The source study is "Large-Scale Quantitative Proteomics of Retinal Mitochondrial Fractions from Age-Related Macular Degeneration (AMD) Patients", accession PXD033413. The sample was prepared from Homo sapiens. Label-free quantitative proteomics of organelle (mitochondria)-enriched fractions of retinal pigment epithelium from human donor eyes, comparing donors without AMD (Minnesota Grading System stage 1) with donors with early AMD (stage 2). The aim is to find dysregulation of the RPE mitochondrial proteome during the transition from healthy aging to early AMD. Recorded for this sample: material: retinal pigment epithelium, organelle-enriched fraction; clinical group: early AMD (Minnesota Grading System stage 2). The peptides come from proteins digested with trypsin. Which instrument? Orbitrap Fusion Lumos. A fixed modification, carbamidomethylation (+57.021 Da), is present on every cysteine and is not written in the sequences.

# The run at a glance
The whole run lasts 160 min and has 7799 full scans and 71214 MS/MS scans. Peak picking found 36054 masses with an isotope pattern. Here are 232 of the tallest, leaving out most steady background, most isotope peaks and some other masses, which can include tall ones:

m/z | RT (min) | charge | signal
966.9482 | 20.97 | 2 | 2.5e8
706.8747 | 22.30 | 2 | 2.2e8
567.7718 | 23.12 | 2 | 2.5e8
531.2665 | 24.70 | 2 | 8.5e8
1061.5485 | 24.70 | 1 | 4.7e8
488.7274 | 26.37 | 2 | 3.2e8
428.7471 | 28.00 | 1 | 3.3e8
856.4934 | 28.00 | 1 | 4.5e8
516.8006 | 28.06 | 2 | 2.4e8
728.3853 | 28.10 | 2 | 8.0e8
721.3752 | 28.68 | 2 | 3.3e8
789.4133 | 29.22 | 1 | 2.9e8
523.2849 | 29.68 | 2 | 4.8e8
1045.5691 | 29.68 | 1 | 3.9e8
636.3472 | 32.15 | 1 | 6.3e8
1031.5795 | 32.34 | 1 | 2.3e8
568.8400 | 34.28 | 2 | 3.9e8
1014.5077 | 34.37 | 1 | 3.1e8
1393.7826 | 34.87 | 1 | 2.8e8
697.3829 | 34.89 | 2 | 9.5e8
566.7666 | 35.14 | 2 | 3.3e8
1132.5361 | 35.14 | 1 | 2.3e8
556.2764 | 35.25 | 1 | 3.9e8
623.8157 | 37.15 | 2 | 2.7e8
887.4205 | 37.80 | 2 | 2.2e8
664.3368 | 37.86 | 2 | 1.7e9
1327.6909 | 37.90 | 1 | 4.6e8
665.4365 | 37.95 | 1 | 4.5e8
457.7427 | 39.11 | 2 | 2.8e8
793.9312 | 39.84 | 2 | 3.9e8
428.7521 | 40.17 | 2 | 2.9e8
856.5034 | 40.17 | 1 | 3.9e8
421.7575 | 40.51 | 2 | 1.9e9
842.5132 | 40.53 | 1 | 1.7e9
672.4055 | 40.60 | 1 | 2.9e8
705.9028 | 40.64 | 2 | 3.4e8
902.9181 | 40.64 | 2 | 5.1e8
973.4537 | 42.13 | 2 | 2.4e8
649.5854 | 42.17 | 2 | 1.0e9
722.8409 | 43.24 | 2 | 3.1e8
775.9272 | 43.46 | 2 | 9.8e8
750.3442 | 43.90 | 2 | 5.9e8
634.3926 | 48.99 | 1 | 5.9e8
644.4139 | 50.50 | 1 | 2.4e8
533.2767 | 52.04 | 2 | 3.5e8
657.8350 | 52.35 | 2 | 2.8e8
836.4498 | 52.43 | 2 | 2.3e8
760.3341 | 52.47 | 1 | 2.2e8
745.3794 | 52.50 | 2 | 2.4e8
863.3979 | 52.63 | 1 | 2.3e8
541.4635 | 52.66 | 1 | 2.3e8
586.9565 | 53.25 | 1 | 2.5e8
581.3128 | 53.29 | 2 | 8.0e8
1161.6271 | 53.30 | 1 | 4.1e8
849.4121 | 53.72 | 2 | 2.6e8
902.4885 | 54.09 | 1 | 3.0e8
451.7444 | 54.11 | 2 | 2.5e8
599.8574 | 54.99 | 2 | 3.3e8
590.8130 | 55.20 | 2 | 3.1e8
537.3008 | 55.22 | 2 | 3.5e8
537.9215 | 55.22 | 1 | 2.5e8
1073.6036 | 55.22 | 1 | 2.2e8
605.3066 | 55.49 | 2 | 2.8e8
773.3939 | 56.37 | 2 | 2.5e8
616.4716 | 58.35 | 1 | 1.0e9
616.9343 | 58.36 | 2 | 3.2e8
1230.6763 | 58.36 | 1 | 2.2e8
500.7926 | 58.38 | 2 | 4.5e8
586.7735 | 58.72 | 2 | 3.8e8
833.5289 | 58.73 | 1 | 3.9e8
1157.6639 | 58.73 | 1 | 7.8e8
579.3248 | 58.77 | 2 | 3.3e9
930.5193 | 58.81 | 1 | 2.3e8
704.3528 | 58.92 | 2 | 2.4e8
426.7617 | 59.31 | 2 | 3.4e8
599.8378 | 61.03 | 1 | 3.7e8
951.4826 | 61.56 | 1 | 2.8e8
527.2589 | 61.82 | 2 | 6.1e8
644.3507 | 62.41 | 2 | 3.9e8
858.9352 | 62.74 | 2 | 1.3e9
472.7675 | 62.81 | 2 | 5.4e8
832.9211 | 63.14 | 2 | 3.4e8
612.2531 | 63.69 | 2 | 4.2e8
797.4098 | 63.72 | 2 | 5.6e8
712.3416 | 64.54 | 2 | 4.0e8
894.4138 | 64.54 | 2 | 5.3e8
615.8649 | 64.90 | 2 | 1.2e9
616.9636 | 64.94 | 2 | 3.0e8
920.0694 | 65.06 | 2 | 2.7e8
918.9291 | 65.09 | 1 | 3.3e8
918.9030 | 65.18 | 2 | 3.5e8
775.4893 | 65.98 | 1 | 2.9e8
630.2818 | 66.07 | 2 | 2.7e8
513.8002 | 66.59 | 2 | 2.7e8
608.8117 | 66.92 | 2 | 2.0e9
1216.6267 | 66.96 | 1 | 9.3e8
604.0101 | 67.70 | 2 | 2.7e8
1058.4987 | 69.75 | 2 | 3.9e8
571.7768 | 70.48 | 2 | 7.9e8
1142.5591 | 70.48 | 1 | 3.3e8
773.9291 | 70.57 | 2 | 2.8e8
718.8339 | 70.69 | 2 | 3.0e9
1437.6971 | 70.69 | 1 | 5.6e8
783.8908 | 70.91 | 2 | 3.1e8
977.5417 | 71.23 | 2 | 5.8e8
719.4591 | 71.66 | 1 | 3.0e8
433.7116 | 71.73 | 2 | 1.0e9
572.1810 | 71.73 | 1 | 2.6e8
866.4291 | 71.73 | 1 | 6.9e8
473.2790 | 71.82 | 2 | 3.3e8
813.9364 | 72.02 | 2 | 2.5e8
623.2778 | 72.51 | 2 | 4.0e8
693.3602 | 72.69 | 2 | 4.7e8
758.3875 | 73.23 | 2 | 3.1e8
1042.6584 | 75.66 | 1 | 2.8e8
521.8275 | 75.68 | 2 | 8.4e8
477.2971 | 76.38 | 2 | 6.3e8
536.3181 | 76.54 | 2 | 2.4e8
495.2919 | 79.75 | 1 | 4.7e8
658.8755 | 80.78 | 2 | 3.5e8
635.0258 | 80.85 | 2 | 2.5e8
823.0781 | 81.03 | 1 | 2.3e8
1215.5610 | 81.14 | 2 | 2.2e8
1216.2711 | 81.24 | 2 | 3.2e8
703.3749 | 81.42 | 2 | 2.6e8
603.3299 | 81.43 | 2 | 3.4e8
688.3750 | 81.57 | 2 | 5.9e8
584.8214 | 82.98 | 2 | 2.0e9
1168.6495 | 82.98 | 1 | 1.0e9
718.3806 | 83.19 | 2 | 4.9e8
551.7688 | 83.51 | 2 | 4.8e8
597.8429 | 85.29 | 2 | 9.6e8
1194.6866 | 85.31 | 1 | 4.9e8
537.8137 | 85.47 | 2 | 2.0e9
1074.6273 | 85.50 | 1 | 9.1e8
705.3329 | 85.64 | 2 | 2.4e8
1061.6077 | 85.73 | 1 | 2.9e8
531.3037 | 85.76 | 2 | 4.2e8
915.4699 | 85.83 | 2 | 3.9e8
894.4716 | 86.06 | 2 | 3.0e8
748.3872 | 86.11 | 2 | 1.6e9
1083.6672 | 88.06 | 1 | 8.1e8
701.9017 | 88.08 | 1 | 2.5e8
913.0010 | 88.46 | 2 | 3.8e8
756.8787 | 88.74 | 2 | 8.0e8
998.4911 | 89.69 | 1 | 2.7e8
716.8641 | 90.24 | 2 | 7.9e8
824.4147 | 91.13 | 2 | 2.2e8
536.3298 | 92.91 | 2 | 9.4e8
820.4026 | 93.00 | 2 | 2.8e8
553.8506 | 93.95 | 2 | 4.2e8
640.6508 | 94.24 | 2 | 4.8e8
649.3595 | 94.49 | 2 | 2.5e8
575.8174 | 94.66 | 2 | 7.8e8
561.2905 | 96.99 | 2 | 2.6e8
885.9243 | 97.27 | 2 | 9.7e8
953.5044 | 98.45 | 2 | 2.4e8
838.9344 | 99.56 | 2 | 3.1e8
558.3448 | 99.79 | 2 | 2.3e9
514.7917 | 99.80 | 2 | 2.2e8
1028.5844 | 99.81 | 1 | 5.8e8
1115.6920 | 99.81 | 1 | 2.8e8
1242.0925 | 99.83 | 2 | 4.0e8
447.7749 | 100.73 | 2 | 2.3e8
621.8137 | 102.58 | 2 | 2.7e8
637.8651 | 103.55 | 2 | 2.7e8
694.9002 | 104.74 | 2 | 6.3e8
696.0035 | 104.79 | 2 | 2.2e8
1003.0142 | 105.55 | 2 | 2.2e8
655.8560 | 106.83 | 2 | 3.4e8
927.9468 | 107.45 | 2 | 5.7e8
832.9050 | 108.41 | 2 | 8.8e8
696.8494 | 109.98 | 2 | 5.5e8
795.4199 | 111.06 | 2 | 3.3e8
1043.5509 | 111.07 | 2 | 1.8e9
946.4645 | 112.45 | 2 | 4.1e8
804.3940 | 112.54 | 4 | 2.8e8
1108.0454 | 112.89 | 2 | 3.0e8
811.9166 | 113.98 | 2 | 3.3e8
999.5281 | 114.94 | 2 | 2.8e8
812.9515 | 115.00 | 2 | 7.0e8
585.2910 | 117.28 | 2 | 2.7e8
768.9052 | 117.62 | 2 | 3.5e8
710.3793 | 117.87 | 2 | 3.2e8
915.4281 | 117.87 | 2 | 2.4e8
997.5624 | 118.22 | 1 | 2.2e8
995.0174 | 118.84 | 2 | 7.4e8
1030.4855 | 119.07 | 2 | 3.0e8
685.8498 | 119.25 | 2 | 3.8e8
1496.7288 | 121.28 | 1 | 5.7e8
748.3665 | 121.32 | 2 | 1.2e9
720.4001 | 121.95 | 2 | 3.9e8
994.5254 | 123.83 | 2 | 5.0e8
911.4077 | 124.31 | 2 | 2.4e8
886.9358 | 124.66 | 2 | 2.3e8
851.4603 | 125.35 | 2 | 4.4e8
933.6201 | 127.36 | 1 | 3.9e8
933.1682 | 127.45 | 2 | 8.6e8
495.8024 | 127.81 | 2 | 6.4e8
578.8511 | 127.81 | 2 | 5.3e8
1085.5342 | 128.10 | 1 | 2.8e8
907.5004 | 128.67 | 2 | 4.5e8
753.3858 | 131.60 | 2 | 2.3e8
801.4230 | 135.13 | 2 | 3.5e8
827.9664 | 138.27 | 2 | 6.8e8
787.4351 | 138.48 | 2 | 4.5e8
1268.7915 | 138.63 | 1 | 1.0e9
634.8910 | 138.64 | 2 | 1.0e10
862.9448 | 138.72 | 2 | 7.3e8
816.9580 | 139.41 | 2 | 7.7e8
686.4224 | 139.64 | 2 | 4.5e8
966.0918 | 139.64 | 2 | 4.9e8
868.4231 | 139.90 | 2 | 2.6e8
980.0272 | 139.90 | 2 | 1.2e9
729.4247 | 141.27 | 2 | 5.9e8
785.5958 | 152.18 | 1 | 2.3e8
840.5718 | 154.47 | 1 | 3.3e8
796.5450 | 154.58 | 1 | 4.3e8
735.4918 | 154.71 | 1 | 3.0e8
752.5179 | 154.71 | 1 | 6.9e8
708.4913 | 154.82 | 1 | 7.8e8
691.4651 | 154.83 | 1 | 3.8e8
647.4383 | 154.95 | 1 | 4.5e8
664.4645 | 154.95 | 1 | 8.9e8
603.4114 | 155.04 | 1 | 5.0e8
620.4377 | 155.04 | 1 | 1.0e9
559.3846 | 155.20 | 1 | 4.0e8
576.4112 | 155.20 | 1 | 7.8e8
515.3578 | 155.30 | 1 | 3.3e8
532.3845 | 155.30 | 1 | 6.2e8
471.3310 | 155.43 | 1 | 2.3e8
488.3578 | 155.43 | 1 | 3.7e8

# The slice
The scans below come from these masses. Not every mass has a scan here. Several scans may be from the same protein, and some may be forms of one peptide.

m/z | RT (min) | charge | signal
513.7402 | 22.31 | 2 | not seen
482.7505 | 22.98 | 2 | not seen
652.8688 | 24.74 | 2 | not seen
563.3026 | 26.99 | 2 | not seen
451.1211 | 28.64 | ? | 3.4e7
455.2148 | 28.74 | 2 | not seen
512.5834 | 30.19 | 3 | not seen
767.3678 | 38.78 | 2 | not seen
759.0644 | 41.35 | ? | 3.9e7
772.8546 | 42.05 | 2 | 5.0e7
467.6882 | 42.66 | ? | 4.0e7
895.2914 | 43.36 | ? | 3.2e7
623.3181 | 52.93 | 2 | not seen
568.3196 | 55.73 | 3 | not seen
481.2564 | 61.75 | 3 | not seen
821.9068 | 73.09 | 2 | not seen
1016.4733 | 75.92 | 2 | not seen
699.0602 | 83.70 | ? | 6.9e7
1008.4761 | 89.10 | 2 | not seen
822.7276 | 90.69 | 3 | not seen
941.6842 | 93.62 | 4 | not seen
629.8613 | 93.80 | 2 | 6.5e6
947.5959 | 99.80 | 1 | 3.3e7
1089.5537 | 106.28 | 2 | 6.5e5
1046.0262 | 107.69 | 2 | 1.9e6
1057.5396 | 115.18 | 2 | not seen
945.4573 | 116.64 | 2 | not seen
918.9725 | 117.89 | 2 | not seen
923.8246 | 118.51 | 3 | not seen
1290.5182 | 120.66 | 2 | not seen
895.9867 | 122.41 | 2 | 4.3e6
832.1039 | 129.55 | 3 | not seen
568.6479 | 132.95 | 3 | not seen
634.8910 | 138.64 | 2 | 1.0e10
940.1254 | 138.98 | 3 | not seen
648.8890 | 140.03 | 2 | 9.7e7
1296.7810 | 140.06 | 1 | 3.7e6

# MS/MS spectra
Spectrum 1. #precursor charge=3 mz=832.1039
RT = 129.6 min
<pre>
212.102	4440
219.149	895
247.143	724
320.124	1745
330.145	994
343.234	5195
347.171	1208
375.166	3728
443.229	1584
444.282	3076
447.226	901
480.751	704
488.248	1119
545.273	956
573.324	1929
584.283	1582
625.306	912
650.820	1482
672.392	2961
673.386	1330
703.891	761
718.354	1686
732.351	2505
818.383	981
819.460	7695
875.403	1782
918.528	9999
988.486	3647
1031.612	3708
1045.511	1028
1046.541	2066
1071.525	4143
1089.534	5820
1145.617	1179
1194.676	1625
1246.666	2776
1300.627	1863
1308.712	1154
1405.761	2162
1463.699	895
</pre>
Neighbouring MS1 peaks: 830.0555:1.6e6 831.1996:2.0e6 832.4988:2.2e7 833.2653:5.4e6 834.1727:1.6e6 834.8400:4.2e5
Labelled peaks:
m/z 212.102: int PN
m/z 219.149: int VF-CO
m/z 247.143: int VF
m/z 330.145: b3-H2O
m/z 343.234: y3
m/z 375.166: int PNY
m/z 444.282: y4
m/z 447.226: b4
m/z 488.248: int PNYI
m/z 545.273: b10++
m/z 573.324: y5
m/z 584.283: b5
m/z 650.820: b12++
m/z 672.392: y6
m/z 732.351: b13++
m/z 818.383: b7
m/z 819.460: y7
m/z 875.403: b8
m/z 918.528: y8
m/z 988.486: b9
m/z 1031.612: y9
m/z 1071.525: b10-H2O
m/z 1089.534: b10
m/z 1194.676: y10
m/z 1300.627: b12
m/z 1308.712: y11
m/z 1405.761: y12
m/z 1463.699: b13
Peptide call: PSYVHSFGLTPNYIVFVETPVK, probability 99%
From: Retinoid isomerohydrolase (RPE65, Q16518)

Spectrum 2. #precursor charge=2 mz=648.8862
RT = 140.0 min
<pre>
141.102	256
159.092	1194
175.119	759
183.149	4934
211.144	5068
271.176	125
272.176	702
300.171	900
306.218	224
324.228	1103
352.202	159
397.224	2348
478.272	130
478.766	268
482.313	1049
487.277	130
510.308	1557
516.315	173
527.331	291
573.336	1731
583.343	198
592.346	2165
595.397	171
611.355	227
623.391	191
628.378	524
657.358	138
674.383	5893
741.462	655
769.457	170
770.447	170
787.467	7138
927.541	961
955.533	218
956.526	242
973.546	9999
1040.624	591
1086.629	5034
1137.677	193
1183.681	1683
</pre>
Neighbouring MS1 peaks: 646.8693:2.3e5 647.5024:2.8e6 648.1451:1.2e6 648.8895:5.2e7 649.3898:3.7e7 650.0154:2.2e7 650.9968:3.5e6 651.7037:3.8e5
Labelled peaks:
m/z 159.092: W immonium
m/z 175.119: y1
m/z 183.149: a2
m/z 211.144: b2
m/z 271.176: y2-NH3
m/z 272.176: int LW-CO
m/z 300.171: int LW
m/z 306.218: b3-H2O
m/z 324.228: b3
m/z 397.224: int PLW
m/z 478.272: y8-H2O++
m/z 478.766: y8-NH3++
m/z 482.313: a4
m/z 487.277: y8++
m/z 510.308: b4
m/z 516.315: y4
m/z 573.336: y5
m/z 583.343: y10-H2O++
m/z 592.346: y10++
m/z 595.397: a5
m/z 611.355: int PLWLT
m/z 623.391: b5
m/z 657.358: y6-NH3
m/z 674.383: y6
m/z 769.457: y7-H2O
m/z 770.447: y7-NH3
m/z 787.467: y7
m/z 955.533: y8-H2O
m/z 956.526: y8-NH3
m/z 973.546: y8
m/z 1086.629: y9
m/z 1183.681: y10
Peptide call: IPLWLTGS(+27.99)LLR, probability 85%; or none of these, probability 15%
From: Retinoid isomerohydrolase (RPE65, Q16518)

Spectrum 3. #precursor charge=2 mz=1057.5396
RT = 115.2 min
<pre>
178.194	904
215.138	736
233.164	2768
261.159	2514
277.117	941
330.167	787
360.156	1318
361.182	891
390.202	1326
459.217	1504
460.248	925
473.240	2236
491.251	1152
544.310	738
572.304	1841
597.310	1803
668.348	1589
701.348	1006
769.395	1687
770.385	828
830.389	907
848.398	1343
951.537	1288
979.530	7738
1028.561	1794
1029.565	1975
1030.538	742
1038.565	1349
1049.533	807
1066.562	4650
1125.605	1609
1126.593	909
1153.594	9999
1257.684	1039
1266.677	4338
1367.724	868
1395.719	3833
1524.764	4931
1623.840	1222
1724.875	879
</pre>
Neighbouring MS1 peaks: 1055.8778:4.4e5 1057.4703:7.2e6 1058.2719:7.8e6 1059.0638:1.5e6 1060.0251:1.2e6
Labelled peaks:
m/z 215.138: int LT
m/z 233.164: a2
m/z 261.159: b2
m/z 277.117: int FE
m/z 330.167: int ETV
m/z 361.182: y3
m/z 390.202: b3
m/z 460.248: y4
m/z 473.240: b4-H2O
m/z 491.251: b4
m/z 572.304: b5-H2O
m/z 597.310: y5
m/z 668.348: y6
m/z 701.348: b6-H2O
m/z 769.395: y7
m/z 830.389: b7-H2O
m/z 848.398: b7
m/z 979.530: y9
m/z 1049.533: y10-NH3
m/z 1066.562: y10
m/z 1153.594: y11
m/z 1266.677: y12
m/z 1395.719: y13
m/z 1524.764: y14
m/z 1623.840: y15
m/z 1724.875: y16
Peptide call: LFETVEELSSPLTAHVT(+27.99)GR, probability 85%; or none of these, probability 15%
From: Retinoid isomerohydrolase (RPE65, Q16518)

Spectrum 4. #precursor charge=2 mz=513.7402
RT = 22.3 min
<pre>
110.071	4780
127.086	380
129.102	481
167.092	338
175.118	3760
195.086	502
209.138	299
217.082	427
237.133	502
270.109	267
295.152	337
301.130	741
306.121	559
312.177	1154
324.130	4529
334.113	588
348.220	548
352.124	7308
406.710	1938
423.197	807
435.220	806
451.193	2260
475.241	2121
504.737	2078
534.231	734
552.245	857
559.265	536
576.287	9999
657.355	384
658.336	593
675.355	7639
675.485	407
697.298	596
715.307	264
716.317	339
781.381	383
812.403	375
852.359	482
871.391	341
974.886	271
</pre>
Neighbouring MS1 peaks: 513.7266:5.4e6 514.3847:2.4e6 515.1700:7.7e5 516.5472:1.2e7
Labelled peaks:
m/z 110.071: H immonium
m/z 167.092: int GH-CO
m/z 175.118: y1
m/z 195.086: int GH
m/z 209.138: int HV-CO
m/z 237.133: int HV
m/z 295.152: y2-NH3
m/z 301.130: int YH
m/z 312.177: y2
m/z 324.130: a3
m/z 334.113: b3-H2O
m/z 352.124: b3
m/z 406.710: y6++
m/z 423.197: a4
m/z 435.220: y7++
m/z 451.193: b4
m/z 475.241: y3
m/z 504.737: parent-H2O++
m/z 534.231: b5-H2O
m/z 552.245: b5
m/z 559.265: y4-NH3
m/z 576.287: y4
m/z 675.355: y5
m/z 697.298: b6-H2O
m/z 715.307: b6
m/z 852.359: b7
Peptide call: (+27.99)-EGHVTYHR, probability 90%
From: Retinoid isomerohydrolase (RPE65, Q16518)

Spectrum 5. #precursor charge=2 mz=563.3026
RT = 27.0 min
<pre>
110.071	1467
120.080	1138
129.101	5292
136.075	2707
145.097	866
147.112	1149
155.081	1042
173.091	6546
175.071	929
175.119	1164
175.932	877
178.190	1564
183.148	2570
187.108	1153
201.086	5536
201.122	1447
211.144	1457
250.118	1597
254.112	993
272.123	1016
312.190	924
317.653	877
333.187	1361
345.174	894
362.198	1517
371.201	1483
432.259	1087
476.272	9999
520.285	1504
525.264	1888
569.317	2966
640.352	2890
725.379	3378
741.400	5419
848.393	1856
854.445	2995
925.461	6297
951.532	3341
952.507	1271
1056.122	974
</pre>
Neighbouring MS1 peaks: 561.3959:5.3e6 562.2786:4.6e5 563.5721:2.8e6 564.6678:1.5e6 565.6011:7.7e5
Labelled peaks:
m/z 110.071: H immonium
m/z 175.071: b2
m/z 175.119: y1
m/z 254.112: b3-H2O
m/z 272.123: b3
m/z 312.190: int PLT
m/z 333.187: y3
m/z 362.198: y7-H2O++
m/z 371.201: y7++
m/z 432.259: y4
m/z 476.272: y9++
m/z 520.285: int PLTAH
m/z 569.317: y5
m/z 640.352: y6
m/z 741.400: y7
m/z 951.532: y9
Peptide call: SSPLTAHVTGR, probability 99%
From: Retinoid isomerohydrolase (RPE65, Q16518)

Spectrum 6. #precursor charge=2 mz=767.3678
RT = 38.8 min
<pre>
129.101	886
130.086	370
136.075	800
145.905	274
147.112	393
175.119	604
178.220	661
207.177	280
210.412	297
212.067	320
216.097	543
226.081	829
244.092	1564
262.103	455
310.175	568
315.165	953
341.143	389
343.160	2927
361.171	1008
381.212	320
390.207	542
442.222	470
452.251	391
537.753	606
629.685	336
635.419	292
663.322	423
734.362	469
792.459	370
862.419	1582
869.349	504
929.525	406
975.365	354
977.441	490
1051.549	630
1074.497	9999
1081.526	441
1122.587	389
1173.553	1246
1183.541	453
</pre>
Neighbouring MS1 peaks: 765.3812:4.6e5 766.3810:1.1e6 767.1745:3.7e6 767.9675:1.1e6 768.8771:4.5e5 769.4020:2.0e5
Labelled peaks:
m/z 175.119: y1
m/z 216.097: int SQ
m/z 244.092: b3-H2O
m/z 262.103: b3
m/z 341.143: int PDQ
m/z 343.160: b4-H2O
m/z 361.171: b4
m/z 390.207: y3
m/z 442.222: b5-H2O
m/z 537.753: y9++
m/z 663.322: y5
m/z 734.362: y6
m/z 862.419: y7
m/z 977.441: y8
m/z 1074.497: y9
m/z 1173.553: y10
Peptide call: SSSVVPDQACISQR, probability 99%
From: Myelin regulatory factor (MYRF, Q9Y2G1)

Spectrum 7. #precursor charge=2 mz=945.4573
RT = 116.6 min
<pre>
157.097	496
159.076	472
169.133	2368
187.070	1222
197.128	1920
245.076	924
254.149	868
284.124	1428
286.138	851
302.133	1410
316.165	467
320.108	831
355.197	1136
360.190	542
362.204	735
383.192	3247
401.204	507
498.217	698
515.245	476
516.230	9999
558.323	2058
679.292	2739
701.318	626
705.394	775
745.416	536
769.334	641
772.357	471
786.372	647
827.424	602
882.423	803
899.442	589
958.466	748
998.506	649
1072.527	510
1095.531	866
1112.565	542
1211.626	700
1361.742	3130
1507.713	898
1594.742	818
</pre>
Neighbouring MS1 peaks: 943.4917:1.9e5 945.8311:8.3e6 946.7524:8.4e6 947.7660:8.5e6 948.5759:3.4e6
Labelled peaks:
m/z 157.097: b2
m/z 159.076: int GE-CO
m/z 169.133: int PV-CO
m/z 187.070: int GE
m/z 197.128: int PV
m/z 245.076: y2-H2O
m/z 254.149: int PVG
m/z 286.138: b3
m/z 320.108: y3
m/z 360.190: int VYP
m/z 383.192: int PVGE
m/z 498.217: y5-H2O
m/z 516.230: y5
m/z 679.292: y6
m/z 769.334: b8-NH3
m/z 786.372: b8
m/z 882.423: b9-NH3
m/z 899.442: b9
m/z 998.506: b10
m/z 1095.531: b11-NH3
m/z 1112.565: b11
m/z 1211.626: b12
Peptide call: GVEVTDNALVNVYPVGED, probability 99%
From: Retinoid isomerohydrolase (RPE65, Q16518)

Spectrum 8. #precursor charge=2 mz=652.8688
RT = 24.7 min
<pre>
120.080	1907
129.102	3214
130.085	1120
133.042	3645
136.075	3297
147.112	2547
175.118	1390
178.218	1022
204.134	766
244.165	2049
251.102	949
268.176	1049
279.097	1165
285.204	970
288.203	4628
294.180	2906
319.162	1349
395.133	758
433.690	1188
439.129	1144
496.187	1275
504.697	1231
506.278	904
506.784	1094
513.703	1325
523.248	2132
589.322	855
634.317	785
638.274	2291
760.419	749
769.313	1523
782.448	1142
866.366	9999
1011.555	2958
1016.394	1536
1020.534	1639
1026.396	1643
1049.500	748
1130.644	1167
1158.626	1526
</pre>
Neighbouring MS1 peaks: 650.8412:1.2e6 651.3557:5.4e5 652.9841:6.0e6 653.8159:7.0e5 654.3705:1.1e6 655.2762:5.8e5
Labelled peaks:
m/z 120.080: F immonium
m/z 129.102: y1-H2O
m/z 130.085: y1-NH3
m/z 147.112: y1
m/z 268.176: b2-NH3
m/z 285.204: b2
m/z 294.180: y2
m/z 506.278: b9++
m/z 506.784: b9++ isotope
m/z 782.448: b7
m/z 1011.555: b9
m/z 1020.534: y9
m/z 1158.626: b10
Peptide call: KRPETVATQFK, probability 90%
From: Unconventional myosin-Ic (MYO1C, O00159)
Probably mixed in: YDCPMDSSSSR [z=2] - y1 175.118, b2 279.097, b3 439.129, y5 523.248, y6 638.274, y7 769.313, y8 866.366, y9 1026.396

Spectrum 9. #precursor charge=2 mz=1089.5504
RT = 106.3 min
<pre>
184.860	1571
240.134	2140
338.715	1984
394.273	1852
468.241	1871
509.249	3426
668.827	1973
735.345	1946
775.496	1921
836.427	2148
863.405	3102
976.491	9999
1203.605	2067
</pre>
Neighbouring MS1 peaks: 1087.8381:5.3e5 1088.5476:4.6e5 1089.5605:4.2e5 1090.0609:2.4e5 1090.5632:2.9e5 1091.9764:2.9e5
Labelled peaks: -
Peptide call: none found

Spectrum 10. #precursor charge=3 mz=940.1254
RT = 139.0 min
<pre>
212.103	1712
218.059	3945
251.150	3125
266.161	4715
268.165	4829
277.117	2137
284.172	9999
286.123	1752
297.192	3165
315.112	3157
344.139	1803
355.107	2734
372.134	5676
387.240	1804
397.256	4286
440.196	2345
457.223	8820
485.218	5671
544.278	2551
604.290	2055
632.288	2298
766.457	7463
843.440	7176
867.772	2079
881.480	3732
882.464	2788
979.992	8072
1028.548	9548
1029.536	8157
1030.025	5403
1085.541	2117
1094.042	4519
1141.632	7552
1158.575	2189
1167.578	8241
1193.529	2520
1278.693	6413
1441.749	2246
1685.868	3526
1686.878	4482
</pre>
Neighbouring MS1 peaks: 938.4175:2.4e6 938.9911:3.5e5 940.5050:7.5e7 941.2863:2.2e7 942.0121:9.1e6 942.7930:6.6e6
Labelled peaks:
m/z 212.103: int GPG
m/z 218.059: b2
m/z 251.150: int HL
m/z 266.161: y2-H2O
m/z 268.165: int PGL
m/z 277.117: int FE
m/z 284.172: y2
m/z 315.112: b3
m/z 344.139: a4
m/z 372.134: b4
m/z 397.256: y3
m/z 457.223: a5
m/z 485.218: b5
m/z 544.278: int PGLFE
m/z 604.290: a6
m/z 632.288: b6
m/z 766.457: y7
m/z 843.440: y14++
m/z 867.772: y23+++
m/z 881.480: y8
m/z 979.992: y17++
m/z 1028.548: y9
m/z 1029.536: y18++
m/z 1085.541: y19-NH3++
m/z 1094.042: y19++
m/z 1141.632: y10
m/z 1158.575: y20-H2O++
m/z 1167.578: y20++
m/z 1278.693: y11
m/z 1441.749: y12
m/z 1685.868: y14
m/z 1686.878: y14 isotope
Peptide call: CGPGLFEVGSEPFYHLFDGQALLHK, probability 99%
From: Retinoid isomerohydrolase (RPE65, Q16518)

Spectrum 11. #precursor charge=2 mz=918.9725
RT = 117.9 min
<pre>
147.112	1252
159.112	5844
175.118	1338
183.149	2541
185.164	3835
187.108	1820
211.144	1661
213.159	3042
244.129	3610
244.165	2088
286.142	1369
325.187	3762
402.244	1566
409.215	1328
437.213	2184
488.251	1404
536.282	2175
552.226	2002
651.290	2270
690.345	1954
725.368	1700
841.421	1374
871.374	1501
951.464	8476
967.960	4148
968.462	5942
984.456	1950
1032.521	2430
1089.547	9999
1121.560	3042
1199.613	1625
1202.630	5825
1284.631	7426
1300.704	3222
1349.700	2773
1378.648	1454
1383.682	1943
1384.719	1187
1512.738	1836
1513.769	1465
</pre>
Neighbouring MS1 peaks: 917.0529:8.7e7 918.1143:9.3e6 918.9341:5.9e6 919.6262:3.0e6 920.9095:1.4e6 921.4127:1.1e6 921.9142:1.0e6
Labelled peaks:
m/z 175.118: y1
m/z 183.149: a2
m/z 211.144: b2
m/z 325.187: b3
m/z 488.251: b4
m/z 1032.521: y11
m/z 1089.547: y12
m/z 1202.630: y13
m/z 1349.700: y14
Peptide call: PLNYFLGGCAGGLTLGAR, probability 90%
From: NADH dehydrogenase [ubiquinone] 1 alpha subcomplex subunit 11 (NDUFA11, Q86Y39)

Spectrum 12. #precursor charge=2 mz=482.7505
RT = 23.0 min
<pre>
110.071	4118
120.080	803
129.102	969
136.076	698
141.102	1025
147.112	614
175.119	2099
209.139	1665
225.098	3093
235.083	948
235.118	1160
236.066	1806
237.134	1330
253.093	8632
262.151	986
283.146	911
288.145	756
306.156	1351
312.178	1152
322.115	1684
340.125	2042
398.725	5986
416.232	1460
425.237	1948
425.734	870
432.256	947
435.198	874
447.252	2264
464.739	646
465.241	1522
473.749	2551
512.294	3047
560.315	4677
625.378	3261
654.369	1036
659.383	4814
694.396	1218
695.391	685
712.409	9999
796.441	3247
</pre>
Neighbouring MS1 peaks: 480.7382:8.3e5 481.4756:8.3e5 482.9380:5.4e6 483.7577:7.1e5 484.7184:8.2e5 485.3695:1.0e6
Labelled peaks:
m/z 110.071: H immonium
m/z 175.119: y1
m/z 225.098: a2
m/z 235.083: b2-H2O
m/z 253.093: b2
m/z 262.151: y2
m/z 322.115: b3-H2O
m/z 340.125: b3
m/z 416.232: y7-H2O++
m/z 425.237: y7++
m/z 435.198: b4-H2O
m/z 473.749: parent-H2O++
m/z 512.294: y4
m/z 625.378: y5
m/z 694.396: y6-H2O
m/z 712.409: y6
Peptide call: DHSILHSR, probability 99%
From: ADP-dependent glucokinase (ADPGK, Q9BRR6)

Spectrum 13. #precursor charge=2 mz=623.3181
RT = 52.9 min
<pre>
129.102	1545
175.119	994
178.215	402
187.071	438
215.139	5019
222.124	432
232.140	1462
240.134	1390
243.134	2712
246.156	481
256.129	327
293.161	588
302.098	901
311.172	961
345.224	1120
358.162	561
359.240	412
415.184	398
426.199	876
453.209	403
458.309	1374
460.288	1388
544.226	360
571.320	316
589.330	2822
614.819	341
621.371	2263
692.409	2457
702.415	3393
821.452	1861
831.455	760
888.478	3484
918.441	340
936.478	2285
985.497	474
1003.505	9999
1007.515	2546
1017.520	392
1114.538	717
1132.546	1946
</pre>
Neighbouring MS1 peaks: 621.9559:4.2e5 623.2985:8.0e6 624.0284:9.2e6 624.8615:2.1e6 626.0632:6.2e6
Labelled peaks:
m/z 129.102: y1-H2O
m/z 215.139: a2
m/z 243.134: b2
m/z 358.162: b3
m/z 888.478: y7
m/z 985.497: y8-H2O
m/z 1003.505: y8
Peptide call: ELDQKEENIK, probability 40%; or LEDQKEENIK, probability 20%; or none of these, probability 40%
The order of two neighbouring residues is in doubt.
From: Dystonin (DST, Q03001), if the peptide is right

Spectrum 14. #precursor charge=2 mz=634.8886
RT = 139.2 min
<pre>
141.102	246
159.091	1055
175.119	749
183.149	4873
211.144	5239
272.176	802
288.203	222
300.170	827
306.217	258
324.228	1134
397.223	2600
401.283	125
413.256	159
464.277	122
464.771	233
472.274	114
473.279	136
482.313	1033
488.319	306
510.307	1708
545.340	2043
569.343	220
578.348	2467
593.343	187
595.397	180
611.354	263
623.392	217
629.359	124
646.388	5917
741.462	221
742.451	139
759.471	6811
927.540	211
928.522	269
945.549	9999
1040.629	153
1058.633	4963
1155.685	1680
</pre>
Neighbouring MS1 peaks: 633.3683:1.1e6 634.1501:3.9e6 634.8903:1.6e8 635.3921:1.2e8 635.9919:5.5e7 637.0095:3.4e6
Compared with scan 2, the neutral mass is about 28.00 Da lighter. The peaks in common include that scan's b2, b3, b4, b5 and y1. Shifted by that mass: that scan's y4 to 488.319, y5 to 545.340, y6 to 646.388, y7 to 759.471, y8 to 945.549.
Labelled peaks:
m/z 159.091: W immonium
m/z 175.119: y1
m/z 183.149: a2
m/z 211.144: b2
m/z 272.176: int LW-CO
m/z 288.203: y2
m/z 300.170: int LW
m/z 306.217: b3-H2O
m/z 324.228: b3
m/z 397.223: int PLW
m/z 401.283: y3
m/z 413.256: int LWL
m/z 464.277: y8-H2O++
m/z 473.279: y8++
m/z 482.313: a4
m/z 488.319: y4
m/z 510.307: b4
m/z 545.340: y5
m/z 569.343: y10-H2O++
m/z 578.348: y10++
m/z 595.397: a5
m/z 611.354: int PLWLT
m/z 623.392: b5
m/z 629.359: y6-NH3
m/z 646.388: y6
m/z 741.462: y7-H2O
m/z 742.451: y7-NH3
m/z 759.471: y7
m/z 927.540: y8-H2O
m/z 928.522: y8-NH3
m/z 945.549: y8
m/z 1040.629: y9-H2O
m/z 1058.633: y9
m/z 1155.685: y10
Peptide call: IPLWLTGSLLR, probability 99%
From: Retinoid isomerohydrolase (RPE65, Q16518)

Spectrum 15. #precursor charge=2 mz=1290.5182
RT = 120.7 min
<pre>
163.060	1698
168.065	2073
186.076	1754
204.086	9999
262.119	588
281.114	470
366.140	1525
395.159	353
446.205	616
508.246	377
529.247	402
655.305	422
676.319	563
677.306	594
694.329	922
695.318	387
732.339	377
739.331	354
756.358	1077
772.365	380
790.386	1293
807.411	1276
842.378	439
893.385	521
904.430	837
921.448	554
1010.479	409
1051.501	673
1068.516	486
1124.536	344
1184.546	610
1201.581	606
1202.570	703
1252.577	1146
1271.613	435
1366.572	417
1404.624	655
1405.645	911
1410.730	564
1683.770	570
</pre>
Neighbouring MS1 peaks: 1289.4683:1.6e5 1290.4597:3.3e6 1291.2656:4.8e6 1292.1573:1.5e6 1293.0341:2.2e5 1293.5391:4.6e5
Labelled peaks: -
Peptide call: not identified

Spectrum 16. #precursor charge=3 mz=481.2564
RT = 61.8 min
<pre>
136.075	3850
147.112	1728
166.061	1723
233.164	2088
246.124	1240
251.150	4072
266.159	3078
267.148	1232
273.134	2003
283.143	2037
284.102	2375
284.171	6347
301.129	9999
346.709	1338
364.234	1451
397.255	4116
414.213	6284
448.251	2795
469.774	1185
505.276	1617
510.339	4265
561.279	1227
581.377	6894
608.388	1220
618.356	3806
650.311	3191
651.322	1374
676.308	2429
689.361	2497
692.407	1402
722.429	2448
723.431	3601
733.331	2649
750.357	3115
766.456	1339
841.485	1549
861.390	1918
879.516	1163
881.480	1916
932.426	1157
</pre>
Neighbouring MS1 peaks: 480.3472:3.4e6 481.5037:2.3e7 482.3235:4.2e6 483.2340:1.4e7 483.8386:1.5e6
Against scan 10, the neutral mass is about 1376.61 Da lighter. Recurring here: that scan's y2, y3, y7 and y8.
Labelled peaks:
m/z 136.075: Y immonium
m/z 147.112: y1
m/z 251.150: int HL
m/z 266.159: y2-H2O
m/z 267.148: y2-NH3
m/z 273.134: a2
m/z 284.171: y2
m/z 301.129: b2
m/z 346.709: y6-NH3++
m/z 364.234: int LLH
m/z 397.255: y3
m/z 414.213: b3
m/z 510.339: y4
m/z 561.279: b4
m/z 581.377: y5
m/z 676.308: b5
m/z 692.407: y6-NH3
m/z 733.331: b6
m/z 766.456: y7
m/z 861.390: b7
m/z 881.480: y8
m/z 932.426: b8
Peptide call: YHLFDGQALLHK, probability 99%
From: Retinoid isomerohydrolase (RPE65, Q16518)

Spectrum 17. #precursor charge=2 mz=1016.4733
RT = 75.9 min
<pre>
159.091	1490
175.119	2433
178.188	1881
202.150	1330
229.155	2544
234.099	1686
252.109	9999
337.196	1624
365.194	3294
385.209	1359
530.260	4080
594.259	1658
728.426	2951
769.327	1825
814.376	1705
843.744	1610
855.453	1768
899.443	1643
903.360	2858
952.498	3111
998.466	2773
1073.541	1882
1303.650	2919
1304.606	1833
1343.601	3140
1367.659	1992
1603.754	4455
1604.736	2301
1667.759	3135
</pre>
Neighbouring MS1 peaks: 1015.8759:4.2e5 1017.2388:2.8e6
Labelled peaks:
m/z 229.155: y2
m/z 234.099: b3-H2O
m/z 252.109: b3
m/z 337.196: a4
m/z 365.194: b4
m/z 594.259: b6
m/z 728.426: y6
m/z 1073.541: y9
m/z 1303.650: y11-CH4SO
m/z 1367.659: y11
m/z 1603.754: y14-CH4SO
m/z 1667.759: y14
Peptide call: GGHINDAFM(+15.99)TEDERLTPL, probability 90%
From: Collectrin (CLTRN, Q9HBJ8)

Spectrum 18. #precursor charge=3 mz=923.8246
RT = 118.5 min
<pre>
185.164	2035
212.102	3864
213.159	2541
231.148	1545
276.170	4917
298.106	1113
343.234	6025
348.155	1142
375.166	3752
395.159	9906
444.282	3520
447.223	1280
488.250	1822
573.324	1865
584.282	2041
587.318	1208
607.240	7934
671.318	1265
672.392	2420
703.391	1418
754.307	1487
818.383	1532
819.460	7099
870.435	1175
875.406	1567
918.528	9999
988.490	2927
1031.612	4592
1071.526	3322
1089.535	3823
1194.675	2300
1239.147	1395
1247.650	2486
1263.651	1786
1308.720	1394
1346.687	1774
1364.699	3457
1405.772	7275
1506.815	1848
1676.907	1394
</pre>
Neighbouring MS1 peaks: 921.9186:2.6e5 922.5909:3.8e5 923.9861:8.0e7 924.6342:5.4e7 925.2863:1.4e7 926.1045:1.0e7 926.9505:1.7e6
Relative to scan 1, the neutral mass is about 275.16 Da heavier. The peaks in common include that scan's y5, y6, y7, y8, y9, y10, y11 and y12. Shifted by that mass: that scan's b9 to 1263.651 (b11 here), b10 to 1364.699 (b12 here).
Labelled peaks:
m/z 185.164: int IV-CO
m/z 212.102: int PN
m/z 213.159: int IV
m/z 276.170: b2
m/z 343.234: y3
m/z 348.155: int PSY
m/z 375.166: int PNY
m/z 444.282: y4
m/z 447.223: int PSYV
m/z 488.250: int PNYI
m/z 573.324: y5
m/z 584.282: int PSYVH
m/z 587.318: int PNYIV
m/z 671.318: int PSYVHS
m/z 672.392: y6
m/z 703.391: y12++
m/z 819.460: y7
m/z 918.528: y8
m/z 1031.612: y9
m/z 1194.675: y10
m/z 1239.147: y22-NH3++
m/z 1247.650: y22++
m/z 1263.651: b11
m/z 1308.720: y11
m/z 1346.687: b12-H2O
m/z 1364.699: b12
m/z 1405.772: y12
m/z 1506.815: y13
Peptide call: FKPSYVHSFGLTPNYIVFVETPVK, probability 99%
From: Retinoid isomerohydrolase (RPE65, Q16518)

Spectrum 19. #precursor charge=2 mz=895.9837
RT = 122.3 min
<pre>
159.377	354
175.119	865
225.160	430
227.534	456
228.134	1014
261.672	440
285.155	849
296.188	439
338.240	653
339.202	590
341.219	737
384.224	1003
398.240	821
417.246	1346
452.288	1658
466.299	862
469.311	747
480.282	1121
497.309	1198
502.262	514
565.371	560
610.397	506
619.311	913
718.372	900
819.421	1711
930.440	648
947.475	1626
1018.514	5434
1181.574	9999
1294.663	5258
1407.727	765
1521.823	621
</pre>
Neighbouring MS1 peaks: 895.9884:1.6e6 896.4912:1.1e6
Labelled peaks:
m/z 175.119: y1
m/z 228.134: int LN
m/z 285.155: int GLN
m/z 341.219: int LNL
m/z 384.224: b4
m/z 398.240: int GLNL
m/z 417.246: y3
m/z 469.311: a5
m/z 480.282: b5-NH3
m/z 497.309: b5
m/z 610.397: b6
m/z 619.311: y5
m/z 718.372: y6
m/z 819.421: y7
m/z 947.475: y8
m/z 1018.514: y9
m/z 1181.574: y10
m/z 1294.663: y11
Peptide call: VGLNLLYAQTVSDIER, probability 99%
From: Sorting nexin-17 (SNX17, Q15036)

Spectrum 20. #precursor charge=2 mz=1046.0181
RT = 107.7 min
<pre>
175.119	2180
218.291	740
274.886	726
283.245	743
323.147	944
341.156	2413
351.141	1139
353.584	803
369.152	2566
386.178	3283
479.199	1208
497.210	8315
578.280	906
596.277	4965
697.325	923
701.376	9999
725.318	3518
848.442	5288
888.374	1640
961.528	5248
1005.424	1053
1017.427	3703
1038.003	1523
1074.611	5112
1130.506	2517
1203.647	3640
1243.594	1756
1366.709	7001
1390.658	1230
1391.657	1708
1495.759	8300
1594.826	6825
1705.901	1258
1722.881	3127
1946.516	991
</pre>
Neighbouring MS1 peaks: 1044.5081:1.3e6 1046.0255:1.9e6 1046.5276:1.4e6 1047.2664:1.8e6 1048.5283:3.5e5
Labelled peaks:
m/z 175.119: y1
m/z 341.156: a4
m/z 351.141: b4-H2O
m/z 369.152: b4
m/z 479.199: b5-H2O
m/z 497.210: b5
m/z 596.277: b6
m/z 697.325: a7
m/z 701.376: y6
m/z 725.318: b7
m/z 848.442: y7
m/z 888.374: b8
m/z 961.528: y8
m/z 1017.427: b9
m/z 1074.611: y9
m/z 1130.506: b10
m/z 1203.647: y10
m/z 1243.594: b11
m/z 1366.709: y11
m/z 1390.658: b12
m/z 1391.657: b12 isotope
m/z 1495.759: y12
m/z 1594.826: y13
m/z 1722.881: y14
Peptide call: GSSHQVEYEILFPGCVLR, probability 99%
From: SEC14-like protein 2 (SEC14L2, O76054) (or a close relative)

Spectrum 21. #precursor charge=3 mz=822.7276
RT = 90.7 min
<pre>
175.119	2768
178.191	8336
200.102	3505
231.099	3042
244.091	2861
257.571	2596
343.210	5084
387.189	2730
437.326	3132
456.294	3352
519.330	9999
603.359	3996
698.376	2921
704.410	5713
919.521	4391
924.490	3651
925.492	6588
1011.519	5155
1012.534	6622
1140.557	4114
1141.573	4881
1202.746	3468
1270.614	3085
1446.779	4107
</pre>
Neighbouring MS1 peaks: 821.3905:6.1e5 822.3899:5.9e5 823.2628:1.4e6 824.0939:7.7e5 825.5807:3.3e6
Labelled peaks: -
Peptide call: unidentified
Seems to contain ions of: YSETLKPDNFEESGYTFIAPR [z=3] - y1 175.119, y3 343.210, y4 456.294, y5 603.359, y6 704.410, y8 924.490, y9 1011.519

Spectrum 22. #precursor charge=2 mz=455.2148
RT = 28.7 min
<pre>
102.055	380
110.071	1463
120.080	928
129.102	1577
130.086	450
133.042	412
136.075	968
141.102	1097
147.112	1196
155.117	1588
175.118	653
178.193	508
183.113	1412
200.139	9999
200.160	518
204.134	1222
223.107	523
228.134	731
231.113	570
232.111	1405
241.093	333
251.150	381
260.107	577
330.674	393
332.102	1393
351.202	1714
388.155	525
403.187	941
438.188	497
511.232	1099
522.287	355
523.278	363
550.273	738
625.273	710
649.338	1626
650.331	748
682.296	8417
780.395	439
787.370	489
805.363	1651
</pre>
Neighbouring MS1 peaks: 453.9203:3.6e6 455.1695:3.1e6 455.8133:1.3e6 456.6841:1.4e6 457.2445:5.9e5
Labelled peaks:
m/z 120.080: F immonium
m/z 129.102: y1-H2O
m/z 130.086: y1-NH3
m/z 133.042: C(cam) immonium
m/z 147.112: y1
m/z 200.139: a2
m/z 204.134: y2
m/z 228.134: b2
m/z 332.102: int GNC
m/z 351.202: y3
m/z 511.232: y4
m/z 625.273: y5
m/z 682.296: y6
Peptide call: NIGNCFGK, probability 99%
From: Retinoid isomerohydrolase (RPE65, Q16518)

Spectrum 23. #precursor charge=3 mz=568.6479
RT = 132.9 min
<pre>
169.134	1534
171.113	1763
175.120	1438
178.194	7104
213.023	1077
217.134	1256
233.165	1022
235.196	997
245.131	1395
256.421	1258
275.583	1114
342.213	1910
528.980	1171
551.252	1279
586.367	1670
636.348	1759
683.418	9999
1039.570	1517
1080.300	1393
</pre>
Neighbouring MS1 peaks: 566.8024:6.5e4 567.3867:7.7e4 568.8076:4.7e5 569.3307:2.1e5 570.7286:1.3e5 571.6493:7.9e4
Labelled peaks:
m/z 175.120: y1
m/z 217.134: a2
m/z 245.131: b2
m/z 342.213: y6++
m/z 586.367: y5
m/z 683.418: y6
Peptide call: LMAAYVQLMPALVQR, probability 90%
From: Mitochondrial import inner membrane translocase subunit Tim10 B (TIMM10B, Q9Y5J6)

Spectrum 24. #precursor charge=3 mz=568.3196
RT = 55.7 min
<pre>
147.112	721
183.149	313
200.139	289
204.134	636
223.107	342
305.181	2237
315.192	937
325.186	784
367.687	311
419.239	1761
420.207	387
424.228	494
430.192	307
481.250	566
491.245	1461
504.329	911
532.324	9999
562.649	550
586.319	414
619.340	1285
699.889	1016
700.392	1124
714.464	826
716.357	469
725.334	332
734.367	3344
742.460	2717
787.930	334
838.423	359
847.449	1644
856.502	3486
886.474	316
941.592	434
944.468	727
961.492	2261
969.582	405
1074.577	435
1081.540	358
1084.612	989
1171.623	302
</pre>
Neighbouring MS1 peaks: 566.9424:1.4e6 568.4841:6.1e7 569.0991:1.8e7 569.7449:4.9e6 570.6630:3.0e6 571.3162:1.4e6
Labelled peaks:
m/z 147.112: y1
m/z 200.139: int KA
m/z 204.134: y2
m/z 305.181: y3
m/z 315.192: b5++
m/z 325.186: int PLN
m/z 367.687: y7++
m/z 419.239: b3
m/z 420.207: y4
m/z 424.228: y8++
m/z 430.192: int DKAD
m/z 481.250: y9++
m/z 491.245: y5
m/z 504.329: a4
m/z 532.324: b4
m/z 562.649: parent-NH3+++
m/z 586.319: y11++
m/z 619.340: y6
m/z 699.889: b12++
m/z 700.392: b12++ isotope
m/z 714.464: a6
m/z 716.357: y7-H2O
m/z 734.367: y7
m/z 742.460: b6
m/z 847.449: y8
m/z 856.502: b7
m/z 941.592: a8
m/z 944.468: y9-NH3
m/z 961.492: y9
m/z 969.582: b8
m/z 1074.577: y10
m/z 1084.612: b9
m/z 1171.623: y11
Peptide call: RYVLPLNIDKADTGK, probability 99%
From: Retinoid isomerohydrolase (RPE65, Q16518)

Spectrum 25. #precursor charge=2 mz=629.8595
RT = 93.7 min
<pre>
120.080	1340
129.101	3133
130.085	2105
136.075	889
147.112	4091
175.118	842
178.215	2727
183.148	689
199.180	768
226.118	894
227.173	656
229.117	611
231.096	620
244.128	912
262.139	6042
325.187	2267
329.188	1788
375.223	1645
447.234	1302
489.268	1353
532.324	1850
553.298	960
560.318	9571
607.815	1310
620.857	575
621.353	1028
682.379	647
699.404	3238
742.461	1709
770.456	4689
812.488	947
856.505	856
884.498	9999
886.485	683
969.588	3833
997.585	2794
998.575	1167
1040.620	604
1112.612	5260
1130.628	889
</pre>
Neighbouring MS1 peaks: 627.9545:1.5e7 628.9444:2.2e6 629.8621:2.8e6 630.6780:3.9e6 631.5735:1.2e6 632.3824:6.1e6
Labelled peaks:
m/z 129.101: y1-H2O
m/z 130.085: y1-NH3
m/z 136.075: Y immonium
m/z 147.112: y1
m/z 229.117: int ID
m/z 244.128: y2-H2O
m/z 262.139: y2
m/z 325.187: int PLN
m/z 329.188: b5++
m/z 375.223: y3
m/z 447.234: b3
m/z 489.268: y4
m/z 532.324: a4
m/z 553.298: int PLNID
m/z 560.318: b4
m/z 620.857: parent-H2O++
m/z 621.353: parent-NH3++
m/z 682.379: y6-NH3
m/z 699.404: y6
m/z 742.461: a6
m/z 770.456: b6
m/z 812.488: y7
m/z 856.505: a7
m/z 884.498: b7
m/z 969.588: a8
m/z 997.585: b8
m/z 1112.612: b9
Peptide call: (+27.99)-RYVLPLNIDK, probability 80%; or none of these, probability 20%
From: Retinoid isomerohydrolase (RPE65, Q16518), if the peptide is right

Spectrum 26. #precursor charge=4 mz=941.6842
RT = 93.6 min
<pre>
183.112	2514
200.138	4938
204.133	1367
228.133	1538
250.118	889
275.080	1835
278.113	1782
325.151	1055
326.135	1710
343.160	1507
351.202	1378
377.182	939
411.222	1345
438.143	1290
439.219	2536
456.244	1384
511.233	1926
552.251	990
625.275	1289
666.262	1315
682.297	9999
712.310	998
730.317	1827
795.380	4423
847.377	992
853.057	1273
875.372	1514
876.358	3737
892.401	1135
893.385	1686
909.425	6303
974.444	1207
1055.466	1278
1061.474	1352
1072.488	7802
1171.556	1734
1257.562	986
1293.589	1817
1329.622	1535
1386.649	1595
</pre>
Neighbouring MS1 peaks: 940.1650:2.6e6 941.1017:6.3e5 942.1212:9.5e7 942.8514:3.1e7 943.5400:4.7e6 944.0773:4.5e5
Relative to scan 22, this peptide measures about 2854.29 Da heavier. Recurring here: that scan's y2, y3, y4, y5 and y6.
Labelled peaks:
m/z 200.138: a2
m/z 204.133: y2
m/z 228.133: b2
m/z 250.118: int NY-CO
m/z 275.080: int CN
m/z 278.113: int NY
m/z 325.151: b3-H2O
m/z 326.135: b3-NH3
m/z 343.160: b3
m/z 351.202: y3
m/z 377.182: int NYV
m/z 438.143: int CNY
m/z 439.219: b4-NH3
m/z 456.244: b4
m/z 511.233: y4
m/z 625.275: y5
m/z 682.297: y6
m/z 712.310: b6-H2O
m/z 730.317: b6
m/z 795.380: y7
m/z 875.372: b7-H2O
m/z 876.358: b7-NH3
m/z 892.401: y8-NH3
m/z 893.385: b7
m/z 909.425: y8
m/z 974.444: b8-H2O
m/z 1055.466: y9-NH3
m/z 1061.474: b9-H2O
m/z 1072.488: y9
m/z 1171.556: y10
m/z 1293.589: y24++
m/z 1329.622: y12
m/z 1386.649: y26++
Peptide call: QVDLCNYVSVNGATAHPHIENDGTVYNIGNCFGK, probability 99%
From: Retinoid isomerohydrolase (RPE65, Q16518)

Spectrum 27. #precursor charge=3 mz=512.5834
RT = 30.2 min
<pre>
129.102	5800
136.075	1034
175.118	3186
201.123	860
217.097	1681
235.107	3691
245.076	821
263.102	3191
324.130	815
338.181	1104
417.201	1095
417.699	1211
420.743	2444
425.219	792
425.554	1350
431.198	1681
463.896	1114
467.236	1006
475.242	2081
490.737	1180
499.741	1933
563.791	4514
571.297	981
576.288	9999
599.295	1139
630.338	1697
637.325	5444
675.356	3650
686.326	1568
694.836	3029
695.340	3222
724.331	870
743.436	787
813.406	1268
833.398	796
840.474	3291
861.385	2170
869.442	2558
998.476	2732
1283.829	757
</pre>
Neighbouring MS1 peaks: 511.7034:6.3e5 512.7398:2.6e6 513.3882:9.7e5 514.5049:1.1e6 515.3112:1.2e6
Against scan 4, this peptide measures about 509.26 Da heavier. Shared peaks include scan 4's y1, y3, y4 and y5. Moved by the same mass: that scan's b3 to 861.385 (b7 here).
Labelled peaks:
m/z 136.075: Y immonium
m/z 175.118: y1
m/z 201.123: int VT
m/z 235.107: a2
m/z 263.102: b2
m/z 324.130: int EGH
m/z 338.181: y5++
m/z 425.219: y10+++
m/z 431.198: b7++
m/z 475.242: y3
m/z 490.737: y8-H2O++
m/z 499.741: y8++
m/z 563.791: y9++
m/z 576.288: y4
m/z 637.325: y10++
m/z 675.356: y5
m/z 686.326: y11-NH3++
m/z 694.836: y11++
m/z 695.340: y11++ isotope
m/z 724.331: b6
m/z 833.398: a7
m/z 861.385: b7
m/z 869.442: y7
m/z 998.476: y8
Peptide call: FDFKEGHVTYHR, probability 99%
From: Retinoid isomerohydrolase (RPE65, Q16518)

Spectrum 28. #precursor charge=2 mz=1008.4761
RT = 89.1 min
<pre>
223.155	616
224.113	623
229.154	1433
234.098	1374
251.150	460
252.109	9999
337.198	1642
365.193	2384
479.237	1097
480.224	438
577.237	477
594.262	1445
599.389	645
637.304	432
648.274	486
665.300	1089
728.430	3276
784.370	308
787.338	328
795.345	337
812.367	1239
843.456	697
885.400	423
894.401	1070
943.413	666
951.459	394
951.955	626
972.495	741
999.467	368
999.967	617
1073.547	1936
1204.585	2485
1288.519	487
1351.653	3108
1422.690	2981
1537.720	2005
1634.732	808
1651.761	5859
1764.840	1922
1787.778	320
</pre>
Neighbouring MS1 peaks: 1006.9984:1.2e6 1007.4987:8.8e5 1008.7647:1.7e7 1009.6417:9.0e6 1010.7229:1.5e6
Against scan 17, this peptide measures about 15.99 Da lighter. Recurring here: that scan's b3, b4, b6, y2, y6 and y9. Moved by the same mass: scan 17's y11 to 1351.653, y14 to 1651.761.
Labelled peaks:
m/z 223.155: int HI-CO
m/z 224.113: a3
m/z 229.154: y2
m/z 234.098: b3-H2O
m/z 251.150: int HI
m/z 252.109: b3
m/z 337.198: a4
m/z 365.193: b4
m/z 479.237: b5
m/z 577.237: b6-NH3
m/z 594.262: b6
m/z 599.389: y5
m/z 637.304: a7
m/z 648.274: b7-NH3
m/z 665.300: b7
m/z 728.430: y6
m/z 784.370: a8
m/z 787.338: b14++
m/z 795.345: b8-NH3
m/z 812.367: b8
m/z 843.456: y7
m/z 885.400: b16-H2O++
m/z 894.401: b16++
m/z 943.413: b9
m/z 951.459: y16++
m/z 951.955: y16++ isotope
m/z 972.495: y8
m/z 999.467: parent-H2O++
m/z 999.967: parent-NH3++
m/z 1073.547: y9
m/z 1204.585: y10
m/z 1288.519: b12
m/z 1351.653: y11
m/z 1422.690: y12
m/z 1537.720: y13
m/z 1634.732: y14-NH3
m/z 1651.761: y14
m/z 1764.840: y15
Peptide call: GGHINDAFMTEDERLTPL, probability 99%
From: Collectrin (CLTRN, Q9HBJ8)

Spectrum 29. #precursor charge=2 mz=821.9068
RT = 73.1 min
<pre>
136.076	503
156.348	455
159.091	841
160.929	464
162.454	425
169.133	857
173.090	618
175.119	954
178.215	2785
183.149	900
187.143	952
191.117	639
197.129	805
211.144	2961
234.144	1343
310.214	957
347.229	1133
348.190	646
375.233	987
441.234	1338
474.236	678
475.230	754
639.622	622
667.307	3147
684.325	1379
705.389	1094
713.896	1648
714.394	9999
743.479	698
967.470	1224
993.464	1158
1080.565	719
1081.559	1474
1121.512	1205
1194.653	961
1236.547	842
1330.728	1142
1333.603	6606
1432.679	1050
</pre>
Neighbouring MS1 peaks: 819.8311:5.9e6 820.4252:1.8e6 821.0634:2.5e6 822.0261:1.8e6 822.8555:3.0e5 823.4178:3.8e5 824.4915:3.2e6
Labelled peaks:
m/z 175.119: y1
m/z 183.149: a2
m/z 211.144: b2
m/z 310.214: b3
m/z 375.233: y3
m/z 667.307: y11++
m/z 993.464: y8
m/z 1121.512: y9
m/z 1236.547: y10
m/z 1333.603: y11
m/z 1432.679: y12
Peptide call: IPVPDQCTIEDTVR, probability 99%
From: Ventricular zone-expressed PH domain-containing protein homolog 1 (VEPH1, Q14D04)

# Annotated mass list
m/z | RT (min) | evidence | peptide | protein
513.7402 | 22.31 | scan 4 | (+27.99)-EGHVTYHR | RPE65
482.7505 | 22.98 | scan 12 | DHSILHSR | ADPGK
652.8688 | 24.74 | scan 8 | KRPETVATQFK | MYO1C
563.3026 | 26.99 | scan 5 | SSPLTAHVTGR | RPE65
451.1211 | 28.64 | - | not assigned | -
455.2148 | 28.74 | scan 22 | NIGNCFGK | RPE65
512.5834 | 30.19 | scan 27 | FDFKEGHVTYHR | RPE65
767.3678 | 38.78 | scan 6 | SSSVVPDQACISQR | MYRF
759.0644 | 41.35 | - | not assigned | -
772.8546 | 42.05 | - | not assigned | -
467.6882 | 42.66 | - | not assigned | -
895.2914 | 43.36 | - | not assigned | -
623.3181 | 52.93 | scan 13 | ELDQKEENIK (only a guess) | DST, if the peptide is right
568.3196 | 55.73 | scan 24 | RYVLPLNIDKADTGK | RPE65
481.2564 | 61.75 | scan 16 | YHLFDGQALLHK | RPE65
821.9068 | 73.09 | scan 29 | IPVPDQCTIEDTVR | VEPH1
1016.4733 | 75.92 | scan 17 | GGHINDAFM(+15.99)TEDERLTPL | CLTRN
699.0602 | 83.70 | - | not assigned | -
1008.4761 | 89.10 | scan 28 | GGHINDAFMTEDERLTPL | CLTRN
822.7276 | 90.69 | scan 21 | not assigned | -
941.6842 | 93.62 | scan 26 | QVDLCNYVSVNGATAHPHIENDGTVYNIGNCFGK | RPE65
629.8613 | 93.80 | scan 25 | (+27.99)-RYVLPLNIDK (uncertain) | RPE65, if the peptide is right
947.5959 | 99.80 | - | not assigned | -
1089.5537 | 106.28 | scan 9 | not assigned | -
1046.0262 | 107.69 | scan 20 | GSSHQVEYEILFPGCVLR | SEC14L2 (or a close relative)
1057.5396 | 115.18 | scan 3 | LFETVEELSSPLTAHVT(+27.99)GR | RPE65
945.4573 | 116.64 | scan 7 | GVEVTDNALVNVYPVGED | RPE65
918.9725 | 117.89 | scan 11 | PLNYFLGGCAGGLTLGAR | NDUFA11
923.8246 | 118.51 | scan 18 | FKPSYVHSFGLTPNYIVFVETPVK | RPE65
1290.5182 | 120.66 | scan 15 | not assigned | -
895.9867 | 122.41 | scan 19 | VGLNLLYAQTVSDIER | SNX17
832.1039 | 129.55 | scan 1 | PSYVHSFGLTPNYIVFVETPVK | RPE65
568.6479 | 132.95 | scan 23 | LMAAYVQLMPALVQR | TIMM10B
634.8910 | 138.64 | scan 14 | IPLWLTGSLLR | RPE65
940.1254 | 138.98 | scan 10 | CGPGLFEVGSEPFYHLFDGQALLHK | RPE65
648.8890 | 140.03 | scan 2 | IPLWLTGS(+27.99)LLR | RPE65
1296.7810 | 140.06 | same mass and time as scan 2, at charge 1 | IPLWLTGS(+27.99)LLR | RPE65

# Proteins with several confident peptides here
- Scans 1, 2, 3, 4, 5, 7, 10, 14, 16, 18, 22, 24, 26 and 27: 13 peptides of Retinoid isomerohydrolase (RPE65, Q16518). These scans cover residues 15-81, 125-142, 165-198, 235-258 and 367-381 of its 533 residues. Scan 25 may belong here too.